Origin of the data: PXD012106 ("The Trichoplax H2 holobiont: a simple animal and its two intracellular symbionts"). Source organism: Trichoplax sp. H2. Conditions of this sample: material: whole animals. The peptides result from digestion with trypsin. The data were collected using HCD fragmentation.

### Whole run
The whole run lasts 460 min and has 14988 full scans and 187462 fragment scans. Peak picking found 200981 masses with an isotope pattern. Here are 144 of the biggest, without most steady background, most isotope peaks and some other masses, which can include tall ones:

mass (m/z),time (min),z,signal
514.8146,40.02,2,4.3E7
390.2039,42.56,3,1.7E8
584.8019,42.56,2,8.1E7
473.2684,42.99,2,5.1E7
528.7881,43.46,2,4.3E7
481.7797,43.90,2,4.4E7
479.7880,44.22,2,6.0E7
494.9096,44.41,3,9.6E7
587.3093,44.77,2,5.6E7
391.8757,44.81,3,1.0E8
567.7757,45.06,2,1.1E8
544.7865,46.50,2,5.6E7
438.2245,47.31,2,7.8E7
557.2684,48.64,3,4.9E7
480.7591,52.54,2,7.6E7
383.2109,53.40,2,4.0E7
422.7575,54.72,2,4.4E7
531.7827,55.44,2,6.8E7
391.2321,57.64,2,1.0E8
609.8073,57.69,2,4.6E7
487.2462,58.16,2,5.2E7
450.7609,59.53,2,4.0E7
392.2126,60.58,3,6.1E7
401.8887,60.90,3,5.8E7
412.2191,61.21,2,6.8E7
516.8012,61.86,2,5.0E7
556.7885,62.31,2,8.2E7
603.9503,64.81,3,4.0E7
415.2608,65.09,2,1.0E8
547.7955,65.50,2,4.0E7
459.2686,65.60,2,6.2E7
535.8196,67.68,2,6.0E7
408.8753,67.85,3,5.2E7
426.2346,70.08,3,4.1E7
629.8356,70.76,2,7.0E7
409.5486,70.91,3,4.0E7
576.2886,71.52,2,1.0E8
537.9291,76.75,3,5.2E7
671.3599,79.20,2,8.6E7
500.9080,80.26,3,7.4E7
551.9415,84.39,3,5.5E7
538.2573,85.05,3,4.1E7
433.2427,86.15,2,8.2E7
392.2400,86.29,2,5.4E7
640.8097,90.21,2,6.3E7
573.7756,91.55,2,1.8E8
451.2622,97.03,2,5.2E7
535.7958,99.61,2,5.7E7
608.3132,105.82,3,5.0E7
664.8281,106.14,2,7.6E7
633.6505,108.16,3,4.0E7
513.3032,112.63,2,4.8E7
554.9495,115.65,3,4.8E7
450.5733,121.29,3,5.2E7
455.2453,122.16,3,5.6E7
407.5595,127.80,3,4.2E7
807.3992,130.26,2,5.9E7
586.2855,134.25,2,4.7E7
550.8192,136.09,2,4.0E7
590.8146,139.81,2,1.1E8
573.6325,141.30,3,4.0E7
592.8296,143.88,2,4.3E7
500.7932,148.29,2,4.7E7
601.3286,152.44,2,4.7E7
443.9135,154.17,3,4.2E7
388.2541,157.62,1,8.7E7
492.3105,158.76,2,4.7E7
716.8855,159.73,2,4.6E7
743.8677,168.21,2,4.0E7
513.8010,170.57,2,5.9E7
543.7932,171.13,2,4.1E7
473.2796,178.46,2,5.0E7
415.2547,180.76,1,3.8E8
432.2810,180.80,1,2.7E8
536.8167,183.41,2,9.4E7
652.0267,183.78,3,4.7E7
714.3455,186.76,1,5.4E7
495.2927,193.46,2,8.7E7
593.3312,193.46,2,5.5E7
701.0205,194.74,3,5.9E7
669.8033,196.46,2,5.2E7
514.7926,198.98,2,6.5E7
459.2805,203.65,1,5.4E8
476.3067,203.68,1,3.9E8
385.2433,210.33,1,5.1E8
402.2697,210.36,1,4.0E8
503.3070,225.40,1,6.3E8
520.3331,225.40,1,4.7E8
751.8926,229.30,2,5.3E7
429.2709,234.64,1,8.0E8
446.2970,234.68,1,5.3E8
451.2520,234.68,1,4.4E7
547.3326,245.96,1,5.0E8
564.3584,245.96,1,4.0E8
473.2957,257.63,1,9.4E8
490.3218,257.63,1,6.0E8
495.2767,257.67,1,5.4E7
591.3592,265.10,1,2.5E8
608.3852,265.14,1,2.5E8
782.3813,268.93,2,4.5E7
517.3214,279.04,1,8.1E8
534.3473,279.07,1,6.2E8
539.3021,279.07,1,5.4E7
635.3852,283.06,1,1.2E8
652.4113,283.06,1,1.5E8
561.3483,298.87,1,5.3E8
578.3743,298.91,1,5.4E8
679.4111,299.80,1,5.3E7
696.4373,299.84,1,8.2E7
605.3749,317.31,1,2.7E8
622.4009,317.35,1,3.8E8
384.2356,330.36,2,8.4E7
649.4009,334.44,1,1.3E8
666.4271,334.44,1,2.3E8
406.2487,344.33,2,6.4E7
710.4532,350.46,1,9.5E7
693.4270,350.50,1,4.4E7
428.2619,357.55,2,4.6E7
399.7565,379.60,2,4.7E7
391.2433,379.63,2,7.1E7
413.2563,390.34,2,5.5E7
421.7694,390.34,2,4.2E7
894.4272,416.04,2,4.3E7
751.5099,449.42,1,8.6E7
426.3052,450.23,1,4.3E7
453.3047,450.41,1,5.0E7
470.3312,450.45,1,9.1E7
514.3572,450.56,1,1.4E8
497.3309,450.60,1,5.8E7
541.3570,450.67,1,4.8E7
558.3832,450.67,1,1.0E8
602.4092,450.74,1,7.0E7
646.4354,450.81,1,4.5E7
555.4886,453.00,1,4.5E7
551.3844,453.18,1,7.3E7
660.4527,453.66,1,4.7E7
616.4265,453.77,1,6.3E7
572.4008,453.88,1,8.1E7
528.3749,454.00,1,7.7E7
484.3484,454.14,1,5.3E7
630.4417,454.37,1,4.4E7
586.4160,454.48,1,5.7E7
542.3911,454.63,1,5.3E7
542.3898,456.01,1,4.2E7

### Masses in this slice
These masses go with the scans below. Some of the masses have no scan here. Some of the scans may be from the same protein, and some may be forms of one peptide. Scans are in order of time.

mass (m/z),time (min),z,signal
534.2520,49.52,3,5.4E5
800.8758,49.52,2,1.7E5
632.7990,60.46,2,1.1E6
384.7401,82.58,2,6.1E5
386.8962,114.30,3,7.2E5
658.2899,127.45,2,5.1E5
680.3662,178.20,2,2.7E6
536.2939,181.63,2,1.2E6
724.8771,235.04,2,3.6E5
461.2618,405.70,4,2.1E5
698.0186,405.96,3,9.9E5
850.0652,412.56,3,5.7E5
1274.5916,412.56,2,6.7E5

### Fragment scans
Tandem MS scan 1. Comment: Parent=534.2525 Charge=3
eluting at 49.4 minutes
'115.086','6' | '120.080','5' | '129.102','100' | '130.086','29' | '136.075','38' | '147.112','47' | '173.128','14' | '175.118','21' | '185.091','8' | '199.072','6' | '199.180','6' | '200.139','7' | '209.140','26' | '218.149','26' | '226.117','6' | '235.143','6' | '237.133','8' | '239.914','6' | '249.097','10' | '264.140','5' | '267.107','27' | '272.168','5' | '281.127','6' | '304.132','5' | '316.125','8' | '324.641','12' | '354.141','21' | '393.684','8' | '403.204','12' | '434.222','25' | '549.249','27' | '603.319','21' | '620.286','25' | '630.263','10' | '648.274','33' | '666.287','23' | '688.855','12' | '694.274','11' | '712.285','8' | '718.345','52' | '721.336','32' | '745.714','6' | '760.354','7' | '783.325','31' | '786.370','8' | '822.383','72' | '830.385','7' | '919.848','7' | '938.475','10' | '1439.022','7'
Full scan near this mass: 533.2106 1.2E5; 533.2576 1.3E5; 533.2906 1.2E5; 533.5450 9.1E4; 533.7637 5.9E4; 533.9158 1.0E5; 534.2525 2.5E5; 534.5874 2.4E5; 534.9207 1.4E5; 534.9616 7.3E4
Plausible peptides:
- EHSPQSITTADSEAK [0.99]
Assigned peaks:
'115.086','6' "?" | '120.080','5' "?" | '129.102','100' "y1-H2O" | '130.086','29' "y1-NH3" | '136.075','38' "?" | '147.112','47' "y1" | '173.128','14' "?" | '175.118','21' "?" | '185.091','8' "int. SP" | '199.072','6' "?" | '199.180','6' "?" | '200.139','7' "y2-H2O" | '209.140','26' "?" | '218.149','26' "y2" | '226.117','6' "int. PQ" | '235.143','6' "?" | '237.133','8' "?" | '239.914','6' "?" | '249.097','10' "b2-H2O" | '264.140','5' "?" | '267.107','27' "b2" | '272.168','5' "?" | '281.127','6' "b5-H2O²⁺" | '304.132','5' "?" | '316.125','8' "?" | '324.641','12' "b6-H2O²⁺" | '354.141','21' "b3" | '393.684','8' "?" | '403.204','12' "?" | '434.222','25' "y4" | '549.249','27' "y5" | '603.319','21' "?" | '620.286','25' "y6" | '630.263','10' "?" | '648.274','33' "b6-H2O" | '666.287','23' "b6" | '688.855','12' "?" | '694.274','11' "?" | '712.285','8' "?" | '718.345','52' "?" | '721.336','32' "y7" | '745.714','6' "?" | '760.354','7' "?" | '783.325','31' "?" | '786.370','8' "?" | '822.383','72' "y8" | '830.385','7' "?" | '919.848','7' "?" | '938.475','10' "?" | '1439.022','7' "?"

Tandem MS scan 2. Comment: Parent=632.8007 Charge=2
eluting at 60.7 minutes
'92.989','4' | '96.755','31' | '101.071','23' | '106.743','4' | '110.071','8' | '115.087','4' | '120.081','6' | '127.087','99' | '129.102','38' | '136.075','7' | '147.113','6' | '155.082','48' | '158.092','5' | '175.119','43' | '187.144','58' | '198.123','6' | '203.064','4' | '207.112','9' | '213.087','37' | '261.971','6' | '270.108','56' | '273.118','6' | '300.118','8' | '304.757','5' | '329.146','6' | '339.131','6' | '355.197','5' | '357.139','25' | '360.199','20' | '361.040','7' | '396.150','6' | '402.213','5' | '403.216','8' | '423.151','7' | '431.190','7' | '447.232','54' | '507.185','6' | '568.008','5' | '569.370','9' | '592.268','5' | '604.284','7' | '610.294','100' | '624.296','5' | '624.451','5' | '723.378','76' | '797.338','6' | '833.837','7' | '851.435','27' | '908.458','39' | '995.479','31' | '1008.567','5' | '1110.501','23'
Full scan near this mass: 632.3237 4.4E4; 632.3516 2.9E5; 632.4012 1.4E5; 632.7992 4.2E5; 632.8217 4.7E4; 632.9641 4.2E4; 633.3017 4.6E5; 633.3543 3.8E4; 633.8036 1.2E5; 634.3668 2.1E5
Plausible peptides:
- GPDSGQIYSGQR [0.99]
Assigned peaks:
'92.989','4' "?" | '96.755','31' "?" | '101.071','23' "imm(Q)" | '106.743','4' "?" | '110.071','8' "?" | '115.087','4' "?" | '120.081','6' "?" | '127.087','99' "a2" | '129.102','38' "?" | '136.075','7' "imm(Y)" | '147.113','6' "?" | '155.082','48' "b2" | '158.092','5' "y1-NH3" | '175.119','43' "y1" | '187.144','58' "?" | '198.123','6' "?" | '203.064','4' "int. DS" | '207.112','9' "?" | '213.087','37' "int. PD" | '261.971','6' "?" | '270.108','56' "b3" | '273.118','6' "int. SGQ" | '300.118','8' "int. PDS" | '304.757','5' "?" | '329.146','6' "a4" | '339.131','6' "b4-H2O" | '355.197','5' "?" | '357.139','25' "b4" | '360.199','20' "y3" | '361.040','7' "?" | '396.150','6' "b5-H2O" | '402.213','5' "?" | '403.216','8' "?" | '423.151','7' "?" | '431.190','7' "?" | '447.232','54' "y4" | '507.185','6' "?" | '568.008','5' "?" | '569.370','9' "?" | '592.268','5' "?" | '604.284','7' "y11²⁺" | '610.294','100' "y5" | '624.296','5' "?" | '624.451','5' "?" | '723.378','76' "y6" | '797.338','6' "?" | '833.837','7' "?" | '851.435','27' "y7" | '908.458','39' "y8" | '995.479','31' "?" | '1008.567','5' "?" | '1110.501','23' "?"

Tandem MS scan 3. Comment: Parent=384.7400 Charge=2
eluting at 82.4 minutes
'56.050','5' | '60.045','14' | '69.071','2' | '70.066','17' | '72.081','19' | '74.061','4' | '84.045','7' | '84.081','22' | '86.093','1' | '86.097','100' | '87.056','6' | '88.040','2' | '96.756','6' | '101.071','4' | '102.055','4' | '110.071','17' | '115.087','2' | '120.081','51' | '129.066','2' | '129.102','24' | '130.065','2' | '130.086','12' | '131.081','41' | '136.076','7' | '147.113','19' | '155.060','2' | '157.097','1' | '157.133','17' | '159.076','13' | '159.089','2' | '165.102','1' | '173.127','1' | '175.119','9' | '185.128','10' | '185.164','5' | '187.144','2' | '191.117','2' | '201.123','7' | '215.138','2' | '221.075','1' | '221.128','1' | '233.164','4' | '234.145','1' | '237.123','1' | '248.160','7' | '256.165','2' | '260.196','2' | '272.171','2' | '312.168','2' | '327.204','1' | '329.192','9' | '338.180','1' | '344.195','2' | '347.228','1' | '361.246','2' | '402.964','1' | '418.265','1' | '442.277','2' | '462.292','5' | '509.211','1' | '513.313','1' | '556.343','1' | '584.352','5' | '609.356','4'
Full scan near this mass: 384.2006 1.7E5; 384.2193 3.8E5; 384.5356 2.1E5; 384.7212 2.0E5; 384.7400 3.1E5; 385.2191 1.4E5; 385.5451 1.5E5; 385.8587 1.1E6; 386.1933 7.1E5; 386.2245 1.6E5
Plausible peptides:
- IAAAIPGR [0.99]
Assigned peaks:
'56.050','5' "?" | '60.045','14' "?" | '69.071','2' "?" | '70.066','17' "imm(P)" | '72.081','19' "?" | '74.061','4' "?" | '84.045','7' "?" | '84.081','22' "?" | '86.093','1' "?" | '86.097','100' "imm(L/I)" | '87.056','6' "?" | '88.040','2' "?" | '96.756','6' "?" | '101.071','4' "?" | '102.055','4' "?" | '110.071','17' "?" | '115.087','2' "?" | '120.081','51' "?" | '129.066','2' "?" | '129.102','24' "?" | '130.065','2' "?" | '130.086','12' "?" | '131.081','41' "?" | '136.076','7' "?" | '147.113','19' "?" | '155.060','2' "?" | '157.097','1' "?" | '157.133','17' "a2" | '159.076','13' "?" | '159.089','2' "?" | '165.102','1' "?" | '173.127','1' "?" | '175.119','9' "y1" | '185.128','10' "b2" | '185.164','5' "?" | '187.144','2' "?" | '191.117','2' "?" | '201.123','7' "?" | '215.138','2' "?" | '221.075','1' "?" | '221.128','1' "?" | '233.164','4' "?" | '234.145','1' "?" | '237.123','1' "?" | '248.160','7' "?" | '256.165','2' "b3" | '260.196','2' "?" | '272.171','2' "?" | '312.168','2' "y3-NH3" | '327.204','1' "b4" | '329.192','9' "y3" | '338.180','1' "?" | '344.195','2' "?" | '347.228','1' "?" | '361.246','2' "?" | '402.964','1' "?" | '418.265','1' "?" | '442.277','2' "y4" | '462.292','5' "?" | '509.211','1' "?" | '513.313','1' "y5" | '556.343','1' "?" | '584.352','5' "y6" | '609.356','4' "?"

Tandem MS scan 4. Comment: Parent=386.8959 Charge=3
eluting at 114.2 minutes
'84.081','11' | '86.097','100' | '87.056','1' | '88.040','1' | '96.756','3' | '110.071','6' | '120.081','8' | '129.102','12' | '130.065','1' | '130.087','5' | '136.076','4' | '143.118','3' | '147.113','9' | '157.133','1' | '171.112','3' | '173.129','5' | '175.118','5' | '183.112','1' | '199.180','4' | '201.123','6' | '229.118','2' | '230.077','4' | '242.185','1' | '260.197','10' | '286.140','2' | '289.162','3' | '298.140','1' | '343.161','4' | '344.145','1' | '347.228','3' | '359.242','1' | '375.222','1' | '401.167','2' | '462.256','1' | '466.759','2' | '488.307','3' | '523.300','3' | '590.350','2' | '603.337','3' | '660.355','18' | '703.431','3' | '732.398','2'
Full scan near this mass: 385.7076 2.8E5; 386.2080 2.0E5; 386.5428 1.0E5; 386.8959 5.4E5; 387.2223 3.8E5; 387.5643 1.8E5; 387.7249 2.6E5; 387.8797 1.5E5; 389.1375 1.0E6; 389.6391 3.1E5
Plausible peptides:
- INDIIKDSLK [0.98]
Assigned peaks:
'84.081','11' "imm(K-NH3)" | '86.097','100' "imm(L/I)" | '87.056','1' "imm(N)" | '88.040','1' "imm(D)" | '96.756','3' "?" | '110.071','6' "?" | '120.081','8' "?" | '129.102','12' "y1-H2O" | '130.065','1' "?" | '130.087','5' "y1-NH3" | '136.076','4' "?" | '143.118','3' "?" | '147.113','9' "y1" | '157.133','1' "?" | '171.112','3' "?" | '173.129','5' "int. SL-CO" | '175.118','5' "?" | '183.112','1' "int. SL-H2O" | '199.180','4' "?" | '201.123','6' "int. SL" | '229.118','2' "int. DI" | '230.077','4' "int. ND" | '242.185','1' "y2-H2O" | '260.197','10' "y2" | '286.140','2' "?" | '289.162','3' "?" | '298.140','1' "?" | '343.161','4' "b3" | '344.145','1' "?" | '347.228','3' "y3" | '359.242','1' "?" | '375.222','1' "?" | '401.167','2' "?" | '462.256','1' "y4" | '466.759','2' "?" | '488.307','3' "?" | '523.300','3' "y9²⁺" | '590.350','2' "y5" | '603.337','3' "?" | '660.355','18' "?" | '703.431','3' "y6" | '732.398','2' "?"

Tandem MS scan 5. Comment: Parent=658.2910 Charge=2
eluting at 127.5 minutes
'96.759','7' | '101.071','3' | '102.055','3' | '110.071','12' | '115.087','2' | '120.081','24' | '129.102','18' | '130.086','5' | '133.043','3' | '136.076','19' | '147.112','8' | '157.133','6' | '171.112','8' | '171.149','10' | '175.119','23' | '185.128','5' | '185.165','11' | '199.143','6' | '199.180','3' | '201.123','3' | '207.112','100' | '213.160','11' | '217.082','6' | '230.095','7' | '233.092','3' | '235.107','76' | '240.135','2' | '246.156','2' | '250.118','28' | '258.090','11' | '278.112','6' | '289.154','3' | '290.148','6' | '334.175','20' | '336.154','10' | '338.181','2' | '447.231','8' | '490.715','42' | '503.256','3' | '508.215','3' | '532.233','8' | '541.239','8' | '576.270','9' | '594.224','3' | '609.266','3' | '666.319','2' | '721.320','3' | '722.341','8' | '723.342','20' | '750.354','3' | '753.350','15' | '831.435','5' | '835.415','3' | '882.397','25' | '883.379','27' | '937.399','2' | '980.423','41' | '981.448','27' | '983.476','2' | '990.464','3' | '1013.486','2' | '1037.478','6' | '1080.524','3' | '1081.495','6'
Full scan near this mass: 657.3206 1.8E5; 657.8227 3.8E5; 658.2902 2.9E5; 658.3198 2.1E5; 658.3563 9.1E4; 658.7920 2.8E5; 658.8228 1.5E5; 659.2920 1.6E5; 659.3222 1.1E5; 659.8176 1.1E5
Plausible peptides:
- SFTPC(cam)FESNAR [0.99]
Assigned peaks:
'96.759','7' "?" | '101.071','3' "?" | '102.055','3' "imm(E)" | '110.071','12' "?" | '115.087','2' "?" | '120.081','24' "imm(F)" | '129.102','18' "?" | '130.086','5' "?" | '133.043','3' "imm(C(cam))" | '136.076','19' "?" | '147.112','8' "?" | '157.133','6' "?" | '171.112','8' "?" | '171.149','10' "?" | '175.119','23' "y1" | '185.128','5' "?" | '185.165','11' "?" | '199.143','6' "?" | '199.180','3' "?" | '201.123','3' "?" | '207.112','100' "a2" | '213.160','11' "?" | '217.082','6' "int. ES" | '230.095','7' "int. PC(cam)-CO" | '233.092','3' "?" | '235.107','76' "b2" | '240.135','2' "?" | '246.156','2' "y2" | '250.118','28' "?" | '258.090','11' "int. PC(cam)" | '278.112','6' "?" | '289.154','3' "?" | '290.148','6' "?" | '334.175','20' "?" | '336.154','10' "b3" | '338.181','2' "?" | '447.231','8' "y4" | '490.715','42' "y8²⁺" | '503.256','3' "?" | '508.215','3' "?" | '532.233','8' "y9-H2O²⁺" | '541.239','8' "y9²⁺" | '576.270','9' "y5" | '594.224','3' "?" | '609.266','3' "?" | '666.319','2' "?" | '721.320','3' "?" | '722.341','8' "?" | '723.342','20' "y6" | '750.354','3' "?" | '753.350','15' "?" | '831.435','5' "?" | '835.415','3' "?" | '882.397','25' "?" | '883.379','27' "y7" | '937.399','2' "?" | '980.423','41' "y8" | '981.448','27' "?" | '983.476','2' "?" | '990.464','3' "?" | '1013.486','2' "?" | '1037.478','6' "?" | '1080.524','3' "?" | '1081.495','6' "?"

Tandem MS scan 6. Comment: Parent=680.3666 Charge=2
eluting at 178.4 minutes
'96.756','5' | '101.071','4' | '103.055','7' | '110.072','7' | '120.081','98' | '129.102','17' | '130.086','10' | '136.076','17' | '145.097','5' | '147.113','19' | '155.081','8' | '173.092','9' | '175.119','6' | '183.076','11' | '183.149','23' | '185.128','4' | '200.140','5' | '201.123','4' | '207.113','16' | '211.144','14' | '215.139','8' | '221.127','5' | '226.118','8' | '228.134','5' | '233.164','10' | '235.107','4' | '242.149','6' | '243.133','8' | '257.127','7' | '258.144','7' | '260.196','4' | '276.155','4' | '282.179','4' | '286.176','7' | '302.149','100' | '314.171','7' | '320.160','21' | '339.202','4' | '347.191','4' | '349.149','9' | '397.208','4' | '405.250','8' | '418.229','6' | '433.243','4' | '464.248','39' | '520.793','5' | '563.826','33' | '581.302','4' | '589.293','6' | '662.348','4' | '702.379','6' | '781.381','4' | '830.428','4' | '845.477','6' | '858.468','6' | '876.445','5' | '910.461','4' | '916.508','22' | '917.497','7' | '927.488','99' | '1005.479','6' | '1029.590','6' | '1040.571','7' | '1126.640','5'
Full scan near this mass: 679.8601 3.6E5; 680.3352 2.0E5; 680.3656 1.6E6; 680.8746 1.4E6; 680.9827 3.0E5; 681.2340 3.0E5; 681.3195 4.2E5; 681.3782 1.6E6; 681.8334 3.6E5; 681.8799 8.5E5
Plausible peptides:
- ATFLPQLNQAEK [0.99]
Assigned peaks:
'96.756','5' "?" | '101.071','4' "imm(Q)" | '103.055','7' "?" | '110.072','7' "?" | '120.081','98' "imm(F)" | '129.102','17' "y1-H2O" | '130.086','10' "y1-NH3" | '136.076','17' "?" | '145.097','5' "a2" | '147.113','19' "y1" | '155.081','8' "b2-H2O" | '173.092','9' "b2" | '175.119','6' "?" | '183.076','11' "?" | '183.149','23' "int. LP-CO" | '185.128','4' "?" | '200.140','5' "int. LN-CO" | '201.123','4' "?" | '207.113','16' "?" | '211.144','14' "int. LP" | '215.139','8' "?" | '221.127','5' "?" | '226.118','8' "int. PQ" | '228.134','5' "int. LN" | '233.164','10' "?" | '235.107','4' "?" | '242.149','6' "int. QL" | '243.133','8' "?" | '257.127','7' "?" | '258.144','7' "y2-H2O" | '260.196','4' "?" | '276.155','4' "y2" | '282.179','4' "?" | '286.176','7' "?" | '302.149','100' "b3-H2O" | '314.171','7' "?" | '320.160','21' "b3" | '339.202','4' "int. LPQ" | '347.191','4' "y3" | '349.149','9' "?" | '397.208','4' "?" | '405.250','8' "a4" | '418.229','6' "?" | '433.243','4' "b4" | '464.248','39' "y8²⁺" | '520.793','5' "y9²⁺" | '563.826','33' "?" | '581.302','4' "int. PQLNQ" | '589.293','6' "y5" | '662.348','4' "?" | '702.379','6' "y6" | '781.381','4' "?" | '830.428','4' "y7" | '845.477','6' "?" | '858.468','6' "?" | '876.445','5' "?" | '910.461','4' "y8-NH3" | '916.508','22' "?" | '917.497','7' "?" | '927.488','99' "y8" | '1005.479','6' "?" | '1029.590','6' "?" | '1040.571','7' "y9" | '1126.640','5' "?"

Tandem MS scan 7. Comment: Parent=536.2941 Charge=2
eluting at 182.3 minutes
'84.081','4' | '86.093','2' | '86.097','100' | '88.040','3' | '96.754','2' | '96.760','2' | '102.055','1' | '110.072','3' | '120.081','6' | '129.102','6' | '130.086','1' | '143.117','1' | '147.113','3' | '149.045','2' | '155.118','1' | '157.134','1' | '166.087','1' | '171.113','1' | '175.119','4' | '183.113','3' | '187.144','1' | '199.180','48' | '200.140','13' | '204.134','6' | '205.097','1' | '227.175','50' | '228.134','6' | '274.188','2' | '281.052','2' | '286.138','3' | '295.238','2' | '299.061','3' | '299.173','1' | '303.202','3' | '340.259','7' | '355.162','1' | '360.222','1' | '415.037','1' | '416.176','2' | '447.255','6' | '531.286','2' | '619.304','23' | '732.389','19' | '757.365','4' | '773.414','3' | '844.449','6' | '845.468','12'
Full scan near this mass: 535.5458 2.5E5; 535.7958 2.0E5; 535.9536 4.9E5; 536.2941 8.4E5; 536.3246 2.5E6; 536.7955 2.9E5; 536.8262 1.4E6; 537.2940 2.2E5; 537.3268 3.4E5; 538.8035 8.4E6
Plausible peptides:
- NLAELLNER [0.45]
Assigned peaks:
'84.081','4' "?" | '86.093','2' "?" | '86.097','100' "imm(L/I)" | '88.040','3' "?" | '96.754','2' "?" | '96.760','2' "?" | '102.055','1' "imm(E)" | '110.072','3' "?" | '120.081','6' "?" | '129.102','6' "?" | '130.086','1' "?" | '143.117','1' "?" | '147.113','3' "?" | '149.045','2' "?" | '155.118','1' "?" | '157.134','1' "?" | '166.087','1' "?" | '171.113','1' "?" | '175.119','4' "y1" | '183.113','3' "?" | '187.144','1' "?" | '199.180','48' "?" | '200.140','13' "a2" | '204.134','6' "?" | '205.097','1' "?" | '227.175','50' "?" | '228.134','6' "b2" | '274.188','2' "?" | '281.052','2' "?" | '286.138','3' "?" | '295.238','2' "?" | '299.061','3' "?" | '299.173','1' "b3" | '303.202','3' "?" | '340.259','7' "?" | '355.162','1' "?" | '360.222','1' "?" | '415.037','1' "?" | '416.176','2' "?" | '447.255','6' "?" | '531.286','2' "y4" | '619.304','23' "?" | '732.389','19' "?" | '757.365','4' "?" | '773.414','3' "y6" | '844.449','6' "y7" | '845.468','12' "?"

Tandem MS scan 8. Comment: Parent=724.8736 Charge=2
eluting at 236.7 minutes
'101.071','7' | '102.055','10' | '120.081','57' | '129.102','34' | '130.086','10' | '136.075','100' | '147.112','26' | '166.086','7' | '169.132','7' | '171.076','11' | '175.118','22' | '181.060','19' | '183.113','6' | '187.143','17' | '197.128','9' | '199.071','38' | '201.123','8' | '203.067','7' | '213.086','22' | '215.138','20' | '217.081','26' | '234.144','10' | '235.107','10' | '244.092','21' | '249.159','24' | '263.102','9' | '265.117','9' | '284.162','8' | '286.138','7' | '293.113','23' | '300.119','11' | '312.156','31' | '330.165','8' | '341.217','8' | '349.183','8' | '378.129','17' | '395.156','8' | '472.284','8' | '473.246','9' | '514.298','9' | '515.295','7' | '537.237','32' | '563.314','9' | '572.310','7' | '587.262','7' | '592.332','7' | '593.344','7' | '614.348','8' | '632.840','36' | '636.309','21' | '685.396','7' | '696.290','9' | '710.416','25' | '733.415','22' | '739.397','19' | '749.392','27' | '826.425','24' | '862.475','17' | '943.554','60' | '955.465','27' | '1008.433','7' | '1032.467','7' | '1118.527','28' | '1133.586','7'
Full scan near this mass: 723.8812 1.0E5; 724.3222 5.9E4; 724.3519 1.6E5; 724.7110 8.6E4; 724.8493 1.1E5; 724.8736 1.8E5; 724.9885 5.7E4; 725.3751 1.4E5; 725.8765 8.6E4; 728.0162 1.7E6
Plausible peptides: unknown

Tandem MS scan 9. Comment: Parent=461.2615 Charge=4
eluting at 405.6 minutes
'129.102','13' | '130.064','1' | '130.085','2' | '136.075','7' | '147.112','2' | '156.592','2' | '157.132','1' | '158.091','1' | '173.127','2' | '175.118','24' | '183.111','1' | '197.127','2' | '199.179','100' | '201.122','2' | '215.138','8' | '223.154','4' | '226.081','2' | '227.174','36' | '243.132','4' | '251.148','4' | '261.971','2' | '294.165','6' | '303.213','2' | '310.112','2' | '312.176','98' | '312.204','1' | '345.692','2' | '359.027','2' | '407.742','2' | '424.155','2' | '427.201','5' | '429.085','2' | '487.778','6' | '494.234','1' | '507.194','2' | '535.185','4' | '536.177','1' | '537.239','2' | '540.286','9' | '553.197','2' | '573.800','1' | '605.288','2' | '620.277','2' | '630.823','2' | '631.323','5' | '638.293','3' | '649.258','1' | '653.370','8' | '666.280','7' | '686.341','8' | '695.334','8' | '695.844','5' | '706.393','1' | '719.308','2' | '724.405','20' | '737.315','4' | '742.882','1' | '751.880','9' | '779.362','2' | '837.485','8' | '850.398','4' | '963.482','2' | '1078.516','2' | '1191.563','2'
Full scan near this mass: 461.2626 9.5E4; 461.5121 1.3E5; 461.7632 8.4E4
Plausible peptides:
- LLLEYVVNKM(ox)TLPHR [0.80]
Assigned peaks:
'129.102','13' "?" | '130.064','1' "?" | '130.085','2' "?" | '136.075','7' "imm(Y)" | '147.112','2' "?" | '156.592','2' "y2²⁺" | '157.132','1' "?" | '158.091','1' "y1-NH3" | '173.127','2' "?" | '175.118','24' "y1" | '183.111','1' "?" | '197.127','2' "int. TL-H2O" | '199.179','100' "a2" | '201.122','2' "?" | '215.138','8' "int. TL" | '223.154','4' "?" | '226.081','2' "?" | '227.174','36' "b2" | '243.132','4' "int. LE" | '251.148','4' "?" | '261.971','2' "?" | '294.165','6' "y2-H2O" | '303.213','2' "?" | '310.112','2' "?" | '312.176','98' "y2" | '312.204','1' "?" | '345.692','2' "?" | '359.027','2' "?" | '407.742','2' "?" | '424.155','2' "?" | '427.201','5' "?" | '429.085','2' "?" | '487.778','6' "?" | '494.234','1' "?" | '507.194','2' "?" | '535.185','4' "?" | '536.177','1' "?" | '537.239','2' "?" | '540.286','9' "?" | '553.197','2' "?" | '573.800','1' "?" | '605.288','2' "?" | '620.277','2' "?" | '630.823','2' "?" | '631.323','5' "?" | '638.293','3' "?" | '649.258','1' "?" | '653.370','8' "?" | '666.280','7' "?" | '686.341','8' "?" | '695.334','8' "?" | '695.844','5' "?" | '706.393','1' "y6-CH4SO" | '719.308','2' "?" | '724.405','20' "?" | '737.315','4' "?" | '742.882','1' "y12-H2O²⁺" | '751.880','9' "?" | '779.362','2' "?" | '837.485','8' "?" | '850.398','4' "?" | '963.482','2' "?" | '1078.516','2' "?" | '1191.563','2' "?"

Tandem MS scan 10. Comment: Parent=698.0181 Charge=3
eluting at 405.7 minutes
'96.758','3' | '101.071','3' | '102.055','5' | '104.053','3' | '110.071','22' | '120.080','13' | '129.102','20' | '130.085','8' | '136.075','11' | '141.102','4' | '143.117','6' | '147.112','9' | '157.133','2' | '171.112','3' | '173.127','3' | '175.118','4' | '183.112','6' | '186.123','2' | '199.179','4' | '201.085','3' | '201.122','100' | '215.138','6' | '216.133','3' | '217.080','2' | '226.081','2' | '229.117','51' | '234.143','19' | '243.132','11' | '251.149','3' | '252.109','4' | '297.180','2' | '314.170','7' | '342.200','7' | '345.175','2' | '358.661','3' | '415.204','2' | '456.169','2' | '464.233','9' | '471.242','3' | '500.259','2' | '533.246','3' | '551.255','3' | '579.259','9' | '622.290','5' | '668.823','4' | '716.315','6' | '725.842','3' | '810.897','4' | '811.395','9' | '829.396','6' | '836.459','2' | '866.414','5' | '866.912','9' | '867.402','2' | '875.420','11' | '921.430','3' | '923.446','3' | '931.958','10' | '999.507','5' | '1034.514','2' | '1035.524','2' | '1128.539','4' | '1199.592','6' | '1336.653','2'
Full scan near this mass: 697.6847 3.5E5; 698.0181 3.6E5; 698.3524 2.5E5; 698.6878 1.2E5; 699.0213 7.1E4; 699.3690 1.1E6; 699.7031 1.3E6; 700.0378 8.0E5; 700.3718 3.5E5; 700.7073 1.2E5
Plausible peptides:
- DLIEAVNHAEGILHDTESK selected as M+1 [0.90]
Assigned peaks:
'96.758','3' "?" | '101.071','3' "?" | '102.055','5' "imm(E)" | '104.053','3' "?" | '110.071','22' "imm(H)" | '120.080','13' "?" | '129.102','20' "y1-H2O" | '130.085','8' "y1-NH3" | '136.075','11' "?" | '141.102','4' "?" | '143.117','6' "int. AV-CO" | '147.112','9' "y1" | '157.133','2' "?" | '171.112','3' "int. AV" | '173.127','3' "?" | '175.118','4' "?" | '183.112','6' "?" | '186.123','2' "?" | '199.179','4' "?" | '201.085','3' "int. EA" | '201.122','100' "a2" | '215.138','6' "int. IE-CO" | '216.133','3' "y2-H2O" | '217.080','2' "int. DT" | '226.081','2' "?" | '229.117','51' "b2" | '234.143','19' "y2" | '243.132','11' "int. IE" | '251.149','3' "int. LH" | '252.109','4' "int. NH" | '297.180','2' "?" | '314.170','7' "int. IEA" | '342.200','7' "b3" | '345.175','2' "y3-H2O" | '358.661','3' "y6²⁺" | '415.204','2' "y7²⁺" | '456.169','2' "?" | '464.233','9' "y4" | '471.242','3' "b4" | '500.259','2' "y9²⁺" | '533.246','3' "?" | '551.255','3' "?" | '579.259','9' "y5" | '622.290','5' "?" | '668.823','4' "y12²⁺" | '716.315','6' "y6" | '725.842','3' "y13²⁺" | '810.897','4' "y15²⁺" | '811.395','9' "y7-H2O" | '829.396','6' "y7" | '836.459','2' "?" | '866.414','5' "y16-H2O²⁺" | '866.912','9' "y16-NH3²⁺" | '867.402','2' "?" | '875.420','11' "y16²⁺" | '921.430','3' "?" | '923.446','3' "y17-NH3²⁺" | '931.958','10' "y17²⁺" | '999.507','5' "y9" | '1034.514','2' "?" | '1035.524','2' "?" | '1128.539','4' "y10" | '1199.592','6' "y11" | '1336.653','2' "y12"

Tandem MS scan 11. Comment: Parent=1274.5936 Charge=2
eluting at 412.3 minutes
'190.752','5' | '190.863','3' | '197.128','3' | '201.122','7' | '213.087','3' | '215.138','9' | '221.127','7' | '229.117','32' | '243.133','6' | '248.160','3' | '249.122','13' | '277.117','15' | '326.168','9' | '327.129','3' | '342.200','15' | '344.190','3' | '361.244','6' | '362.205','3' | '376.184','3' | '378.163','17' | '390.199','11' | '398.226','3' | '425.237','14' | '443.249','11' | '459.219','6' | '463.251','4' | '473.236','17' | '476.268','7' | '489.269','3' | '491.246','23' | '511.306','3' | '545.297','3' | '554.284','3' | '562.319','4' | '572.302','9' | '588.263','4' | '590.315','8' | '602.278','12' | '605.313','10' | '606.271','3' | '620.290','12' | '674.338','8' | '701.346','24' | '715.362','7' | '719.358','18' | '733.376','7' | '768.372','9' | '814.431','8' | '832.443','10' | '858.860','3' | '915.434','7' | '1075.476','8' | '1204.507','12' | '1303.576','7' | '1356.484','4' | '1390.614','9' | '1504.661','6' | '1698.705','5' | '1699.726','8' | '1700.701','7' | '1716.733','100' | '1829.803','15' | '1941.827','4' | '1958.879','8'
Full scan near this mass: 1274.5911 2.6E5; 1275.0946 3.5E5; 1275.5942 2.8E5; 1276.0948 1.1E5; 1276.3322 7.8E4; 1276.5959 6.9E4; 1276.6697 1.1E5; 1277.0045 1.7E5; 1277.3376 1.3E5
Plausible peptides:
- VELTFELPDNSVEC(cam)FYEDLTK [0.99]
Assigned peaks:
'190.752','5' "?" | '190.863','3' "?" | '197.128','3' "int. LT-H2O" | '201.122','7' "a2" | '213.087','3' "int. PD" | '215.138','9' "int. LT" | '221.127','7' "int. TF-CO" | '229.117','32' "b2" | '243.133','6' "int. EL" | '248.160','3' "y2" | '249.122','13' "int. TF" | '277.117','15' "int. FE" | '326.168','9' "int. LPD" | '327.129','3' "int. PDN" | '342.200','15' "b3" | '344.190','3' "?" | '361.244','6' "y3" | '362.205','3' "int. LTF" | '376.184','3' "?" | '378.163','17' "int. TFE" | '390.199','11' "int. FEL" | '398.226','3' "?" | '425.237','14' "b4-H2O" | '443.249','11' "b4" | '459.219','6' "?" | '463.251','4' "?" | '473.236','17' "?" | '476.268','7' "y4" | '489.269','3' "?" | '491.246','23' "int. ELTF" | '511.306','3' "?" | '545.297','3' "?" | '554.284','3' "?" | '562.319','4' "a5" | '572.302','9' "b5-H2O" | '588.263','4' "?" | '590.315','8' "b5" | '602.278','12' "?" | '605.313','10' "y5" | '606.271','3' "?" | '620.290','12' "?" | '674.338','8' "?" | '701.346','24' "b6-H2O" | '715.362','7' "?" | '719.358','18' "b6" | '733.376','7' "?" | '768.372','9' "y6" | '814.431','8' "b7-H2O" | '832.443','10' "b7" | '858.860','3' "y14²⁺" | '915.434','7' "y7" | '1075.476','8' "y8" | '1204.507','12' "y9" | '1303.576','7' "y10" | '1356.484','4' "?" | '1390.614','9' "y11" | '1504.661','6' "y12" | '1698.705','5' "y14-H2O" | '1699.726','8' "y14-NH3" | '1700.701','7' "?" | '1716.733','100' "y14" | '1829.803','15' "y15" | '1941.827','4' "y16-NH3" | '1958.879','8' "y16"

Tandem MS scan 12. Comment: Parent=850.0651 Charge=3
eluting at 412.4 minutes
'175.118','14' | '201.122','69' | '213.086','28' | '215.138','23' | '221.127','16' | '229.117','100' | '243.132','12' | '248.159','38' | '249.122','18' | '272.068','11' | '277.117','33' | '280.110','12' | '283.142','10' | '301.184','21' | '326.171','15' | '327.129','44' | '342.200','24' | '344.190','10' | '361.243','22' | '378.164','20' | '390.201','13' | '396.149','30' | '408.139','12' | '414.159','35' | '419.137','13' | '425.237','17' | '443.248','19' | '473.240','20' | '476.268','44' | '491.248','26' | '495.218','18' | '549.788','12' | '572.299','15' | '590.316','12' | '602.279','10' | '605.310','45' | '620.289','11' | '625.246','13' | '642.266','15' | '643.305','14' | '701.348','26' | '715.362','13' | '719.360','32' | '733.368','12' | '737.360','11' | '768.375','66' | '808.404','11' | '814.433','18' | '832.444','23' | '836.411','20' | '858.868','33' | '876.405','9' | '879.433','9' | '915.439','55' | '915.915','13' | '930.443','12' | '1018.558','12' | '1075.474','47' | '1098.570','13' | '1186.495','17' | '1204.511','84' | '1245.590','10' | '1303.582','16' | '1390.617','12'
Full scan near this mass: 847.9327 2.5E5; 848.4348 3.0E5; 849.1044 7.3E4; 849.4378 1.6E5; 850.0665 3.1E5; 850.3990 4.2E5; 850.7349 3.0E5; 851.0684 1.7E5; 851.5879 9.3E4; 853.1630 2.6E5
The same neutral mass as scan 11, at another charge and at about the same time. Recurring here: that scan's y5, y6, y7, y8, y9, y10, y11 and y14²⁺.
Plausible peptides:
- VELTFELPDNSVEC(cam)FYEDLTK [0.99]
Assigned peaks:
'175.118','14' "?" | '201.122','69' "a2" | '213.086','28' "int. PD" | '215.138','23' "int. LT" | '221.127','16' "int. TF-CO" | '229.117','100' "b2" | '243.132','12' "int. EL" | '248.159','38' "y2" | '249.122','18' "int. TF" | '272.068','11' "?" | '277.117','33' "int. FE" | '280.110','12' "?" | '283.142','10' "?" | '301.184','21' "?" | '326.171','15' "int. LPD" | '327.129','44' "int. PDN" | '342.200','24' "b3" | '344.190','10' "?" | '361.243','22' "y3" | '378.164','20' "int. TFE" | '390.201','13' "int. FEL" | '396.149','30' "?" | '408.139','12' "int. YED" | '414.159','35' "int. PDNS" | '419.137','13' "?" | '425.237','17' "b4-H2O" | '443.248','19' "b4" | '473.240','20' "?" | '476.268','44' "y4" | '491.248','26' "int. ELTF" | '495.218','18' "?" | '549.788','12' "?" | '572.299','15' "b5-H2O" | '590.316','12' "b5" | '602.279','10' "?" | '605.310','45' "y5" | '620.289','11' "?" | '625.246','13' "?" | '642.266','15' "int. PDNSVE" | '643.305','14' "?" | '701.348','26' "b6-H2O" | '715.362','13' "?" | '719.360','32' "b6" | '733.368','12' "?" | '737.360','11' "?" | '768.375','66' "y6" | '808.404','11' "?" | '814.433','18' "b7-H2O" | '832.444','23' "b7" | '836.411','20' "?" | '858.868','33' "y14²⁺" | '876.405','9' "?" | '879.433','9' "?" | '915.439','55' "y7" | '915.915','13' "?" | '930.443','12' "?" | '1018.558','12' "?" | '1075.474','47' "y8" | '1098.570','13' "?" | '1186.495','17' "y9-H2O" | '1204.511','84' "y9" | '1245.590','10' "b11" | '1303.582','16' "y10" | '1390.617','12' "y11"

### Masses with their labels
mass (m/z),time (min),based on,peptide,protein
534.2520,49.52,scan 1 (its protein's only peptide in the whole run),EHSPQSITTADSEAK,Uncharacterized protein (B3RJA1) (rests on one peptide)
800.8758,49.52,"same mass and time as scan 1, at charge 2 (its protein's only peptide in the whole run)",EHSPQSITTADSEAK,Uncharacterized protein (B3RJA1) (rests on one peptide)
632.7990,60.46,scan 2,GPDSGQIYSGQR,GOLD domain-containing protein (B3S7R9)
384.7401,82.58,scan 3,IAAAIPGR,DnaJ homolog subfamily C member 2 (B3RI85)
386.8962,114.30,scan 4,INDIIKDSLK,MICOS complex subunit MIC13 (B3RU56)
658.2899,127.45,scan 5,SFTPC(cam)FESNAR,DnaJ homolog subfamily C member 2 (B3RI85)
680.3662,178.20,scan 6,ATFLPQLNQAEK,MICOS complex subunit MIC13 (B3RU56)
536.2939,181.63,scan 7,NLAELLNER (only a guess),"GOLD domain-containing protein (B3S7R9), if the peptide is right"
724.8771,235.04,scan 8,not assigned,-
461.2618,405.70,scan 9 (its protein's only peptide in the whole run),LLLEYVVNKM(ox)TLPHR (uncertain),"Peptidase M20 dimerisation domain-containing protein (B3SA75), if the peptide is right (rests on one peptide)"
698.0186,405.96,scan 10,DLIEAVNHAEGILHDTESK selected as M+1,Uncharacterized protein (B3SBY2)
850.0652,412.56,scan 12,VELTFELPDNSVEC(cam)FYEDLTK,GOLD domain-containing protein (B3S7R9)
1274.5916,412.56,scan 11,VELTFELPDNSVEC(cam)FYEDLTK,GOLD domain-containing protein (B3S7R9)

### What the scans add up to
- Scans 2, 11 and 12: 2 peptides of GOLD domain-containing protein (TRIADDRAFT_38242, B3S7R9, Trichoplax adhaerens). These scans cover residues 23-43 and 67-78 of its 208 residues. Scan 7 may belong here too.
- Scans 3 and 5: 2 peptides of DnaJ homolog subfamily C member 2 (TRIADDRAFT_12520, B3RI85, Trichoplax adhaerens). These scans cover residues 170-180 and 567-574 of its 595 residues.
- Scans 4 and 6: 2 peptides of MICOS complex subunit MIC13 (TRIADDRAFT_55163, B3RU56, Trichoplax adhaerens). These scans cover residues 50-61 and 102-111 of its 111 residues.